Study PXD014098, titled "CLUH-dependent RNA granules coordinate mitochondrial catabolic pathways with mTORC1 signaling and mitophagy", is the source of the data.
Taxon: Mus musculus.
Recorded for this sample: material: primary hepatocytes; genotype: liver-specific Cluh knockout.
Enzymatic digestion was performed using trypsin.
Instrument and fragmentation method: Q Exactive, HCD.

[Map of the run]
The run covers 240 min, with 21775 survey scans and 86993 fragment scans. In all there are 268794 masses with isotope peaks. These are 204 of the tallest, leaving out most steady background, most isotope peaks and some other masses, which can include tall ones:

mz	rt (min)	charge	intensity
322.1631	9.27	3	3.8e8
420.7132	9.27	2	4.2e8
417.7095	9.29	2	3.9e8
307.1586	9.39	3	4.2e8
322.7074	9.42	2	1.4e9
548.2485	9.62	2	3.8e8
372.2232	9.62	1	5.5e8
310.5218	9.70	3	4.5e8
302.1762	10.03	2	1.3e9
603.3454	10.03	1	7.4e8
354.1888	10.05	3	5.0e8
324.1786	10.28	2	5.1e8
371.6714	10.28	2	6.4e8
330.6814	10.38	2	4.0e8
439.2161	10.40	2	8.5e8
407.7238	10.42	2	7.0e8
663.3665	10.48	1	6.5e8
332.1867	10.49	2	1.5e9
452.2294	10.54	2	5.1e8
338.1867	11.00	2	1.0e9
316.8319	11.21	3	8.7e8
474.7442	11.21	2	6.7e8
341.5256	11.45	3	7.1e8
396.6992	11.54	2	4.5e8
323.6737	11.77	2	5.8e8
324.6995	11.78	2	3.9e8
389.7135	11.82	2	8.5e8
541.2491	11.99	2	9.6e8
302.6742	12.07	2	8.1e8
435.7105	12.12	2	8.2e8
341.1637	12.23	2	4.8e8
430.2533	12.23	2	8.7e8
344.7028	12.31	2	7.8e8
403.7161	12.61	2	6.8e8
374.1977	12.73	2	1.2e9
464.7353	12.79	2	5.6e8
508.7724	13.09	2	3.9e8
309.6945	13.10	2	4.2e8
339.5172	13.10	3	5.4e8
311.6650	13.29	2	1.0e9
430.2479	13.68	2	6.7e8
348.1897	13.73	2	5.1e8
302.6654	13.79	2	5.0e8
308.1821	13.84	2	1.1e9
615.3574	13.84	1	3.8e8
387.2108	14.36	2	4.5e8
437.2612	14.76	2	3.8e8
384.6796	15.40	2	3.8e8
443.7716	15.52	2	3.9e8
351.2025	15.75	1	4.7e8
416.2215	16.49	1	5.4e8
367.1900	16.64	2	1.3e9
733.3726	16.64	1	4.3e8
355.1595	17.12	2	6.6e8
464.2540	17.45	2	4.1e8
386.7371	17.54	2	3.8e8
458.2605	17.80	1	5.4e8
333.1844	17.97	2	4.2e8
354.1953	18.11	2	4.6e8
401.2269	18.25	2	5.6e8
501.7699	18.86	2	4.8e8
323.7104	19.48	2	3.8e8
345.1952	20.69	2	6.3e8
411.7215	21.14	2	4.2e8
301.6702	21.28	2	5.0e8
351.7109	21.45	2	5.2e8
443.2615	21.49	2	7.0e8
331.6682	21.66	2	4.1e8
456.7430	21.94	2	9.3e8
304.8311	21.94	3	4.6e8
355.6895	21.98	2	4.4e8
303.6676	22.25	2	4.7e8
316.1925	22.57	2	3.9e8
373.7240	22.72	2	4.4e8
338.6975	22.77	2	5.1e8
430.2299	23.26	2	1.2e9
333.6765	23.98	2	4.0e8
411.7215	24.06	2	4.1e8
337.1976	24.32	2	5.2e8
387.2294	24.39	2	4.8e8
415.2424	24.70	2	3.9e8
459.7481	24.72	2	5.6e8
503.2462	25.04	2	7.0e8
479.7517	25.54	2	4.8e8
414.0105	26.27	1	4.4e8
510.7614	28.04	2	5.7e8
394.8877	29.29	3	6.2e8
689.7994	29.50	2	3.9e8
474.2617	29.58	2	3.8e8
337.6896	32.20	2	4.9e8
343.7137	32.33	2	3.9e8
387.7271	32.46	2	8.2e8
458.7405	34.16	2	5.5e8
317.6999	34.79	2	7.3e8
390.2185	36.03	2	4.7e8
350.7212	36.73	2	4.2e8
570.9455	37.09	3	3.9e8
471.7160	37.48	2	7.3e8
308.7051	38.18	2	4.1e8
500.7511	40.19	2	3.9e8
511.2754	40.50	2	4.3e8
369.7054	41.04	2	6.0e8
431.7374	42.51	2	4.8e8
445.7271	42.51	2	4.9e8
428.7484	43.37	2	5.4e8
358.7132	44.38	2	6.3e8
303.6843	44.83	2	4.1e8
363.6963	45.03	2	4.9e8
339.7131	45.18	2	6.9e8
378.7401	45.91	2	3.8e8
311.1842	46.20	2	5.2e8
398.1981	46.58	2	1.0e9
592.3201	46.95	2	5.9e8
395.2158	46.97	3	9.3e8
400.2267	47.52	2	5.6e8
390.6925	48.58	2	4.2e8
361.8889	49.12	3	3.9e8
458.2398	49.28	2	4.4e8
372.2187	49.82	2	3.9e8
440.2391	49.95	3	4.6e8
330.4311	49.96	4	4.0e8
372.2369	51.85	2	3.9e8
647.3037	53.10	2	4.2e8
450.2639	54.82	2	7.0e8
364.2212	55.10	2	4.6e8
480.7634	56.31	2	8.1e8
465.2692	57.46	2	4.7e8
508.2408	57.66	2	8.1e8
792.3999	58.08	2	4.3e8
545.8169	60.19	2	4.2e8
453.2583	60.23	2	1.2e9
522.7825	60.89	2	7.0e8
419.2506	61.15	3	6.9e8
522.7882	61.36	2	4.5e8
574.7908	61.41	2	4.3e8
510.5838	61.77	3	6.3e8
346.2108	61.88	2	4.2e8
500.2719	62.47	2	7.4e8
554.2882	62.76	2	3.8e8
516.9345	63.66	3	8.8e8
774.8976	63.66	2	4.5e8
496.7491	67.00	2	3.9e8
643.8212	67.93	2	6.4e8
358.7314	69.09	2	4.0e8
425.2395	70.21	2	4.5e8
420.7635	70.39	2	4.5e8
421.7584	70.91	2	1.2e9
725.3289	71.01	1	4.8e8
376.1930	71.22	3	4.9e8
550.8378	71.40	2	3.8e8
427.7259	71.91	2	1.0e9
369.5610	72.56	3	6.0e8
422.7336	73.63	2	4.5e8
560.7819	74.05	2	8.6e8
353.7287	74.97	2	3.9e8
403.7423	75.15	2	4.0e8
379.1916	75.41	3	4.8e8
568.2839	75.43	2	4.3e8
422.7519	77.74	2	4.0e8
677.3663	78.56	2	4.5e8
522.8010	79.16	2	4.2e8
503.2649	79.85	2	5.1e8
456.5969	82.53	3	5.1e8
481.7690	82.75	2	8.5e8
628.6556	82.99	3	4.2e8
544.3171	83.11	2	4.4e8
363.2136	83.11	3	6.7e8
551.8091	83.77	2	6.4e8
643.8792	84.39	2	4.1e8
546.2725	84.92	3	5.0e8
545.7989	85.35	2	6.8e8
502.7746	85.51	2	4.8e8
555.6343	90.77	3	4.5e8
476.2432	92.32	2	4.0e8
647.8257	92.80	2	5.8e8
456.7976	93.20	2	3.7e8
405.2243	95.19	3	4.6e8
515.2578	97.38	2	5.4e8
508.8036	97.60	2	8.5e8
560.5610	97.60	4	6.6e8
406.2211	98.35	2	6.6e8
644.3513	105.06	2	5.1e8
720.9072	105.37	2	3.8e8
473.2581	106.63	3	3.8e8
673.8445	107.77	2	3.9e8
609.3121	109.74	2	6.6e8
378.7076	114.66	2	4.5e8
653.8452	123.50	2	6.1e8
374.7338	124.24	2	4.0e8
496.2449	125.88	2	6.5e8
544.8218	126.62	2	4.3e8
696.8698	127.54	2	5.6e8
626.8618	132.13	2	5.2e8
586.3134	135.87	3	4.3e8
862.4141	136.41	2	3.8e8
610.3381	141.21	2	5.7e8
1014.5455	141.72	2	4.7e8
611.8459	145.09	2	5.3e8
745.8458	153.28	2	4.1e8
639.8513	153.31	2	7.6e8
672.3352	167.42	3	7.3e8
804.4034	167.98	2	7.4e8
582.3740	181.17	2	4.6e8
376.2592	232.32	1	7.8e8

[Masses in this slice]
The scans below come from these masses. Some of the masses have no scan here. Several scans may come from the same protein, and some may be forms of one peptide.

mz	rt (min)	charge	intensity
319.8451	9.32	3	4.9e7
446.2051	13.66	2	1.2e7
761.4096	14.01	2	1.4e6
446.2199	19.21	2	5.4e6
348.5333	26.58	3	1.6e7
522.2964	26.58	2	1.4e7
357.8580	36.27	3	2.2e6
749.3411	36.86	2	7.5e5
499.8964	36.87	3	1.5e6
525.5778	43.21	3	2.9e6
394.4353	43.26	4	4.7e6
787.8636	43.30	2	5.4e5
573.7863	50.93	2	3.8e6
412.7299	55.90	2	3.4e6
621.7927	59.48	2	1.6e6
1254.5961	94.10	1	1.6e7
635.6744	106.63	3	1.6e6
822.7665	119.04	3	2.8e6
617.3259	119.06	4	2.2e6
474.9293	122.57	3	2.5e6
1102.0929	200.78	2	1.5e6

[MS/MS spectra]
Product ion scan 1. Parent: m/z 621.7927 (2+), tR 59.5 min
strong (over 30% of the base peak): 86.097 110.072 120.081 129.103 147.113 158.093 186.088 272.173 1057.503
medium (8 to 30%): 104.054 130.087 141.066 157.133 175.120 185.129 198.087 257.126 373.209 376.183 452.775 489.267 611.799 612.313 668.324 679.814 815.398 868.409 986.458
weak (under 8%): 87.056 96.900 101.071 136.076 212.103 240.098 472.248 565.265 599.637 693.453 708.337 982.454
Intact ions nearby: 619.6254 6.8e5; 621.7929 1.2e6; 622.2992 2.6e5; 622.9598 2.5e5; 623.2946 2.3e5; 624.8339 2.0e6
Fragment annotation: -
Top hit: no confident match

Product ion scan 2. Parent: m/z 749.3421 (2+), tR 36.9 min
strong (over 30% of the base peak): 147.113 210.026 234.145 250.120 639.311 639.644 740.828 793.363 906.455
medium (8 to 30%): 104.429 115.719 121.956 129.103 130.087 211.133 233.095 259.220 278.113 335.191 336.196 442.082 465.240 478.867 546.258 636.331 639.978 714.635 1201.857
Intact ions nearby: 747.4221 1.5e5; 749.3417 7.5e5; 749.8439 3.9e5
Fragment annotation: y1 +K (147.113), y2 +S (234.145), y6 (793.363), y7 +L (906.455), b2 +NY (278.113), y1-H2O (129.103), y1-NH3 (130.087), a2 (250.120), prec-NH3 2+ (740.828)
Top hit: NYENALC[+57.0215]RNESK, 0.99

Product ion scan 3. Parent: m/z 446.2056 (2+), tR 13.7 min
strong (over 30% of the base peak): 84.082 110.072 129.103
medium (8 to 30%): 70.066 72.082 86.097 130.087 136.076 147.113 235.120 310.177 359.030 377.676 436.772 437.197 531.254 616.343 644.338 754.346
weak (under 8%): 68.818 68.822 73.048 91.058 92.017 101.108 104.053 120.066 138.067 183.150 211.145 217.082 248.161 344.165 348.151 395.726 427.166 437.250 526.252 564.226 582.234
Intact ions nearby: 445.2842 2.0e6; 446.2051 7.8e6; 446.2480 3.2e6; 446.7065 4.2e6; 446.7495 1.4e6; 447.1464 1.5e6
Fragment annotation: y1 +K (147.113), y2 +Y (310.177), y4 +SE (526.252), y6 +PM (754.346), y6 2+ (377.676), b2 +HP (235.120), b5 +MSE (582.234), y1-H2O (129.103), y1-NH3 (130.087), b3-H2O (348.151), b5-H2O (564.226), prec-H2O 2+ (437.197), SE internal (217.082), imm P (70.066), imm K-NH3 (84.082), imm K (101.108), imm M (104.053), imm H (110.072), imm Y (136.076)
Top hit: HPMSEYK, 0.99

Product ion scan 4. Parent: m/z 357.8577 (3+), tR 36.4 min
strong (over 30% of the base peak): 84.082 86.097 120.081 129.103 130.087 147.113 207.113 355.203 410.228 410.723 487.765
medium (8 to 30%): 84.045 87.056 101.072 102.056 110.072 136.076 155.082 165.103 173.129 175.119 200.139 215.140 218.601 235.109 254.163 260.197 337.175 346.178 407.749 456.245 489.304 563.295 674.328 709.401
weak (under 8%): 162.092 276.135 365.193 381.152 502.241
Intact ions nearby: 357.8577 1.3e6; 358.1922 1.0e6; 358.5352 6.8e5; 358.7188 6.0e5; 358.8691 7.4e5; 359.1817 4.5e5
Fragment annotation: y1 +K (147.113), y4 +PPD (456.245), y6 +PR (709.401), y6 2+ (355.203), b2 +SF (235.109), y1-H2O (129.103), y1-NH3 (130.087), y7-H2O 2+ (410.228), y7-NH3 2+ (410.723), a2 (207.113), PRPPD internal (563.295), imm Q-NH3 (84.045), imm K-NH3 (84.082), imm Q (101.072), imm F (120.081)
Top hit: SFQPRPPDK, 0.98

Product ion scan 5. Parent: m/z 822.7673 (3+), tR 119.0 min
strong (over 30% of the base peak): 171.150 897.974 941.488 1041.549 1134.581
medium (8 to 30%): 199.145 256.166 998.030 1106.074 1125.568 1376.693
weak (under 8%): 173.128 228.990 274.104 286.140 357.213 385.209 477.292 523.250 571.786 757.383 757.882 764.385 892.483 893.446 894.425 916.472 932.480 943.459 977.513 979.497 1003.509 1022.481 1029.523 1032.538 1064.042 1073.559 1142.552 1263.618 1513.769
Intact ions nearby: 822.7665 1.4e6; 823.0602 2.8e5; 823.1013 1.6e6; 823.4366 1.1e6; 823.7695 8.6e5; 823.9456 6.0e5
Fragment annotation: y7 (764.385), y8 +E (893.446), y9 +E (1022.481), y11 +QL (1263.618), y12 +L (1376.693), y13 +H (1513.769), y13 2+ (757.383), y16 2+ +PAL (897.974), y17 2+ +S (941.488), y18 2+ +L (998.030), y19 2+ +S (1041.549), y20 2+ +E (1106.074), y21 2+ +G (1134.581), b2 +VV (199.145), b3 +G (256.166), b4 +E (385.209), y17-H2O 2+ (932.480), y19-H2O 2+ (1032.538), y21-H2O 2+ (1125.568), a2 (171.150), a4 (357.213), GES internal (274.104), VGE internal (286.140), y13 2+ iso1 (757.882)
Top hit: VVGESLSPALHLQLEESTGSREK, 0.99

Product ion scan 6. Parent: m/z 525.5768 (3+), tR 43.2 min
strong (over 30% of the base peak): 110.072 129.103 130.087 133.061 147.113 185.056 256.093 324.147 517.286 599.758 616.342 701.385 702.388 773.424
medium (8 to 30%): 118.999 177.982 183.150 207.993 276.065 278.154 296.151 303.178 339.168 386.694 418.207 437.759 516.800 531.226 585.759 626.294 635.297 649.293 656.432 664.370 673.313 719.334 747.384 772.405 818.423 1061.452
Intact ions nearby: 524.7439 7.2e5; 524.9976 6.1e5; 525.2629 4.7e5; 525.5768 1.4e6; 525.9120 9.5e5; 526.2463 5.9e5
Fragment annotation: y1 +K (147.113), y2 +M (278.154), y10 2+ (626.294), y11 2+ +W (719.334), b2 +HW (324.147), b8 (1061.452), b8 2+ (531.226), b9 2+ +H (599.758), b10 2+ +V (649.293), y1-H2O (129.103), y1-NH3 (130.087), a2 (296.151), imm H (110.072)
Top hit: HWSDSRYEHVMK, 0.99
Likely co-fragmented peptide: ETAMVVDQR (2+), giving y2 (303.178), y3 (418.207), y5 (616.342), y6 (747.384), y7 (818.423)

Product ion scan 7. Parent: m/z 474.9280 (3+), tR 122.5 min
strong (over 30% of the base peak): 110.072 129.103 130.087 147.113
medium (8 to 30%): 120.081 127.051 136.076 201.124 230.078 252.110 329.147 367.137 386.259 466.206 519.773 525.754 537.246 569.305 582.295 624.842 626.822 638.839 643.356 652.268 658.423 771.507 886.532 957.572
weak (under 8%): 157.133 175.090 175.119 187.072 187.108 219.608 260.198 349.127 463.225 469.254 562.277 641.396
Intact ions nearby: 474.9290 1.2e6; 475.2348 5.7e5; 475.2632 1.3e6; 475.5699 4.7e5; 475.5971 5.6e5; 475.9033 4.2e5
Fragment annotation: y1 +K (147.113), y2 +L (260.198), y5 +ERL (658.423), y6 +L (771.507), y6 2+ (386.259), y7 +D (886.532), y8 +A (957.572), y11 2+ +NDV (643.356), b2 +HN (252.110), b3 +D (367.137), b4 +V (466.206), b5 +A (537.246), b6 +D (652.268), b9 2+ +LER (525.754), b10 2+ +L (582.295), b11 2+ +L (638.839), y1-H2O (129.103), y1-NH3 (130.087), y5-NH3 (641.396), b3-H2O (349.127), prec-NH3 3+ (469.254), AD internal (187.072), ND internal (230.078), NDV internal (329.147), imm H (110.072)
Top hit: HNDVADLERLLK, 0.99

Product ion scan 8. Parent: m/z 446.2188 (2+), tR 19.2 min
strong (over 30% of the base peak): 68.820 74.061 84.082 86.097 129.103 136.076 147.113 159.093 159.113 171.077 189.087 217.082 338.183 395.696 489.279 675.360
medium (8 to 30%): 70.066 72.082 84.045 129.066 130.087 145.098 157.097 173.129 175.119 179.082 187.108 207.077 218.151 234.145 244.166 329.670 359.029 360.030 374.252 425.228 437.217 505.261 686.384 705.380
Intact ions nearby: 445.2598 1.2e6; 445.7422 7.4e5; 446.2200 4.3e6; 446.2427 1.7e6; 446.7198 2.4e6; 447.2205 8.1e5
Fragment annotation: y1 +K (147.113), y2 +A (218.151), y3 +R (374.252), y4 +D (489.279), y5 +W (675.360), y5 2+ (338.183), y6 2+ +D (395.696), b2 +TD (217.082), y1-H2O (129.103), y1-NH3 (130.087), y5-NH3 2+ (329.670), a1 (74.061), a2 (189.087), prec-H2O 2+ (437.217), imm K-NH3 (84.082), imm W (159.093)
Top hit: TDWDRAK, 0.99

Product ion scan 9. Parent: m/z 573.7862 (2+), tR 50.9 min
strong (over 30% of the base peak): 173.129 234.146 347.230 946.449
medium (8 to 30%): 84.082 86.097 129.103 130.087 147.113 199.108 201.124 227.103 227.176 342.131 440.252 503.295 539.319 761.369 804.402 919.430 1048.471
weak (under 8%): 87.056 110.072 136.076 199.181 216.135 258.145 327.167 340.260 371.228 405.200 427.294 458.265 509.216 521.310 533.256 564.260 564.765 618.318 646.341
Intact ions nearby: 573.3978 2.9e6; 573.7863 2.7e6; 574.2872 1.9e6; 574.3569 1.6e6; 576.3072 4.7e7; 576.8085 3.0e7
Fragment annotation: y1 +K (147.113), y6 (761.369), b2 +KE (258.145), y1-H2O (129.103), y1-NH3 (130.087), imm K-NH3 (84.082), imm L/I (86.097)
Top hit: KEQEIEDQK, 0.50; alternatively ISSVPGNSEEK, 0.05; alternatively something unlisted, 0.45
The evidence is split between these peptides.

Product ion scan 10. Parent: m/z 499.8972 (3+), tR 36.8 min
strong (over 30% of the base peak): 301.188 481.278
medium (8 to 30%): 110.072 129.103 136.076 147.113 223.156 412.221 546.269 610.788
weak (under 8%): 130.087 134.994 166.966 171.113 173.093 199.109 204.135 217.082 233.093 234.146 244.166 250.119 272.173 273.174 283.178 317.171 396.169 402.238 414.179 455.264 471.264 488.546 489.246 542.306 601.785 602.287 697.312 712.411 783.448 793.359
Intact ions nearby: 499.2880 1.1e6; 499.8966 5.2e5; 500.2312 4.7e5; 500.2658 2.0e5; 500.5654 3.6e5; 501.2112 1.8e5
The same neutral mass as scan 2, at another charge and at about the same time. Recurring here: scan 2's y1, y2 and y6.
Fragment annotation: y1 +K (147.113), y2 +S (234.146), y5 2+ +RNE (317.171), y6 +C[+57.0215] (793.359), y8 2+ +AL (489.246), y9 2+ +N (546.269), y10 2+ +E (610.788), y1-H2O (129.103), y1-NH3 (130.087), y3-H2O 2+ (173.093), y10-H2O 2+ (601.785), a2 (250.119), imm Y (136.076), y10-H2O 2+ iso1 (602.287)
Top hit: NYENALC[+57.0215]RNESK, 0.99

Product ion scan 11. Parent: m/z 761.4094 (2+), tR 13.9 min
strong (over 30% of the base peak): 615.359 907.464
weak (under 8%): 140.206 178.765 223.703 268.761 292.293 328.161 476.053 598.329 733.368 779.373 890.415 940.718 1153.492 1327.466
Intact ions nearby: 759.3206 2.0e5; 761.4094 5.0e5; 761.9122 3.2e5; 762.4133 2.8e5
Fragment annotation: y5 (615.359), b7 (779.373), b8 +K (907.464), y5-NH3 (598.329), VNN internal (328.161)
Top hit: NVEEHIGKLVNNR, 0.30; alternatively something unlisted, 0.70

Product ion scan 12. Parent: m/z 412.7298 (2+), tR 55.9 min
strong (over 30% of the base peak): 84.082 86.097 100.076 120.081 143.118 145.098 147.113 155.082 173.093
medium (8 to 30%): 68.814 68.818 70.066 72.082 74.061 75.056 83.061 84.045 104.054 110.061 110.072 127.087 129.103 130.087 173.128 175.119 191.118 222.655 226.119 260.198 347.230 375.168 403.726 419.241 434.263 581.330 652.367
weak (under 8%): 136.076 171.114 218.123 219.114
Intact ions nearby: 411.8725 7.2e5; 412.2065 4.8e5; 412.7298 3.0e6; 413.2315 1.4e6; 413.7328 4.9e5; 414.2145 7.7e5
Fragment annotation: y1 +K (147.113), y2 +L (260.198), y3 +S (347.230), y4 +S (434.263), y5 +F (581.330), y6 +A (652.367), b2 +AT (173.093), y1-H2O (129.103), y1-NH3 (130.087), b2-H2O (155.082), b3-H2O (226.119), a2 (145.098), prec-H2O 2+ (403.726), AF-CO internal (191.118), AF internal (219.114), imm T (74.061), imm K-NH3 (84.082), imm L/I (86.097), imm F (120.081)
Top hit: ATAFSSLK, 0.99

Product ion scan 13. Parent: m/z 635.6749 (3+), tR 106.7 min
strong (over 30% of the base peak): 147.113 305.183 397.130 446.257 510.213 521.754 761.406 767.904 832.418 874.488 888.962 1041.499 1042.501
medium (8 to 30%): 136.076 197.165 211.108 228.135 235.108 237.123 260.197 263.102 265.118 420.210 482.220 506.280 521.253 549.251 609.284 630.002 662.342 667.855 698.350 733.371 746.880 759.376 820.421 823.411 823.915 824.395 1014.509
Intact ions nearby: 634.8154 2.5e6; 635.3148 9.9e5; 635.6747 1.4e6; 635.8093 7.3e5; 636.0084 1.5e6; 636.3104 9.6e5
Fragment annotation: y1 +K (147.113), y2 +I (260.197), y7 2+ (446.257), y11 2+ (667.855), y13 2+ +AE (767.904), y14 2+ +E (832.418), y15 2+ +L (888.962), b9 (1014.509), b13 2+ (759.376), b14 2+ +Q (823.411), y7-NH3 (874.488), y14-NH3 2+ (823.915), prec-NH3 3+ (630.002)
Top hit: KLEAELQSDAREFQIK, 0.99

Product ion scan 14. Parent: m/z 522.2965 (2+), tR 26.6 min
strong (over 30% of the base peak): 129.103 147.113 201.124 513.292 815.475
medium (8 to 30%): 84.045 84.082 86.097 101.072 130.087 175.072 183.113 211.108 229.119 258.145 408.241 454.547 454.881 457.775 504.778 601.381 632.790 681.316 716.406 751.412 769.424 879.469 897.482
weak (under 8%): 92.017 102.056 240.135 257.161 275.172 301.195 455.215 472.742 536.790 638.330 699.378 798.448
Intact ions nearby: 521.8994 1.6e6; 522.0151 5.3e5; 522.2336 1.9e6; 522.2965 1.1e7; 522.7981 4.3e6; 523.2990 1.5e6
Fragment annotation: y1 +K (147.113), y2 +Q (275.172), y5 +RGL (601.381), y5 2+ (301.195), y6 +D (716.406), y7 +V (815.475), y7 2+ (408.241), y8 2+ +V (457.775), b2 +EV (229.119), b7 (769.424), b8 +Q (897.482), y1-H2O (129.103), y1-NH3 (130.087), y2-H2O (257.161), y2-NH3 (258.145), y6-NH3 (699.378), y7-NH3 (798.448), b2-H2O (211.108), b6-H2O (638.330), b7-H2O (751.412), b8-H2O (879.469), a1 (102.056), a2 (201.124), prec-H2O 2+ (513.292), imm E-H2O (84.045), imm K-NH3 (84.082), imm L/I (86.097), imm Q (101.072)
Top hit: EVVDRGLQK, 0.99

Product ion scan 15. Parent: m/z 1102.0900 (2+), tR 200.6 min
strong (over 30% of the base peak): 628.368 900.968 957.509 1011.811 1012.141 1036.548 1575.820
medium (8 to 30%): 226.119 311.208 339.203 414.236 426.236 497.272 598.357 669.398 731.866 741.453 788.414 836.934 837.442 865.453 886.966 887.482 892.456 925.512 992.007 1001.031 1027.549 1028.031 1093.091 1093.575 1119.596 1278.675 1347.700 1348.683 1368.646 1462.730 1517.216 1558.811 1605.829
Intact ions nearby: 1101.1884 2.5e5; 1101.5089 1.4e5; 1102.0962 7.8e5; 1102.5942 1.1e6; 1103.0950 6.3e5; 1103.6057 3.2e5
Fragment annotation: -
Top hit: unknown

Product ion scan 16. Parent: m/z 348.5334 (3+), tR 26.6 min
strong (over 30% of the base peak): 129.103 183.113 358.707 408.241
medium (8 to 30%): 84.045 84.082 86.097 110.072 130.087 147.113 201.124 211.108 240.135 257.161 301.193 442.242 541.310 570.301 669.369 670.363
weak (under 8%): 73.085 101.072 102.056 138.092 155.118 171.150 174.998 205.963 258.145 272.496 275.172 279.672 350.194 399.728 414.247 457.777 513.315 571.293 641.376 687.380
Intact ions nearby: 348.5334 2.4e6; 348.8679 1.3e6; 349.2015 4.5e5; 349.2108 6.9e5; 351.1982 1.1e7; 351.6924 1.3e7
Same neutral mass as scan 14, in a different charge state and at about the same time. Shared peaks include scan 14's y1, y2, y5 2+, y7 2+ and y8 2+.
Fragment annotation: y1 +K (147.113), y2 +Q (275.172), y2 2+ (138.092), y5 2+ +RGL (301.193), y6 2+ +D (358.707), y7 2+ +V (408.241), y7 3+ (272.496), y8 2+ +V (457.777), y1-H2O (129.103), y1-NH3 (130.087), y2-H2O (257.161), y2-NH3 (258.145), y6-NH3 2+ (350.194), y7-NH3 2+ (399.728), b2-H2O (211.108), a1 (102.056), a2 (201.124), DRGL internal (442.242), imm E-H2O (84.045), imm K-NH3 (84.082), imm L/I (86.097), imm Q (101.072)
Top hit: EVVDRGLQK, 0.99

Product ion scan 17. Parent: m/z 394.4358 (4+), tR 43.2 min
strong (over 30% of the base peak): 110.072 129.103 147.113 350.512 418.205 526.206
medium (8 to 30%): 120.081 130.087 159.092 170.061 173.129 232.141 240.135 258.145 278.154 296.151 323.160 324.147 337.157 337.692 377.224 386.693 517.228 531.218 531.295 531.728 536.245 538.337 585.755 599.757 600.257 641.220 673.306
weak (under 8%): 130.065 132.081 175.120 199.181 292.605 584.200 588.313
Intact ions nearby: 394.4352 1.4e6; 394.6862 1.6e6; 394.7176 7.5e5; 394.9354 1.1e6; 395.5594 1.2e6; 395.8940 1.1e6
Same neutral mass as scan 6, in a different charge state and at about the same time. Recurring here: that scan's b2, b9 2+, y1 and y2.
Fragment annotation: y1 +K (147.113), y2 +M (278.154), y3 +V (377.224), y8 3+ (350.512), b2 +HW (324.147), b4 +SD (526.206), b9 2+ (599.757), y1-H2O (129.103), y1-NH3 (130.087), a2 (296.151), SRYE internal (536.245), imm H (110.072), imm W (159.092), b9 2+ iso1 (600.257)
Top hit: HWSDSRYEHVMK, 0.99

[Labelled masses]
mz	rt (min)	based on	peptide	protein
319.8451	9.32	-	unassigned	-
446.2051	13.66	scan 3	HPMSEYK	Colgalt1
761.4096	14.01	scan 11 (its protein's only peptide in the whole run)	NVEEHIGKLVNNR (only a guess)	Trim50, if the peptide is right (rests on one peptide)
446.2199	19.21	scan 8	TDWDRAK	Colgalt1
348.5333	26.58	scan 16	EVVDRGLQK	Colgalt1
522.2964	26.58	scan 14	EVVDRGLQK	Colgalt1
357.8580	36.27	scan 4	SFQPRPPDK	Cox19
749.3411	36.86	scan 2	NYENALC[+57.0215]RNESK	Cox19
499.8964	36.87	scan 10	NYENALC[+57.0215]RNESK	Cox19
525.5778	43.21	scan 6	HWSDSRYEHVMK	Colgalt1
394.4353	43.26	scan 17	HWSDSRYEHVMK	Colgalt1
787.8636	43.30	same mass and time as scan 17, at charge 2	HWSDSRYEHVMK	Colgalt1
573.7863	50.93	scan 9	KEQEIEDQK (only a guess)	Sptlc1, if the peptide is right
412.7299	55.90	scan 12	ATAFSSLK	Sptlc1
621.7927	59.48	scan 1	unassigned	-
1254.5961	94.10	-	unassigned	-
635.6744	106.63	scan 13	KLEAELQSDAREFQIK	Nmi
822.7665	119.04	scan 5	VVGESLSPALHLQLEESTGSREK	Sptlc1
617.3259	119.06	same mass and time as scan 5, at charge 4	VVGESLSPALHLQLEESTGSREK	Sptlc1
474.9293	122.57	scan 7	HNDVADLERLLK	Sptlc1
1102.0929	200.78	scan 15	unassigned	-

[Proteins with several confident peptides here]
- Scans 2, 4 and 10: 2 peptides of Cytochrome c oxidase assembly protein COX19 (Cox19, Q8K0C8). These scans cover residues 11-19 and 45-56 of its 92 residues.
- Scans 3, 6, 8, 14, 16 and 17: 4 peptides of Procollagen galactosyltransferase 1 (Colgalt1, Q8K297). These scans cover residues 129-140, 417-425, 527-533 and 579-585 of its 617 residues.
- Scans 5, 7 and 12: 3 peptides of Serine palmitoyltransferase 1 (Sptlc1, O35704). These scans cover residues 119-126, 211-222 and 385-407 of its 473 residues. Scan 9 may belong here too.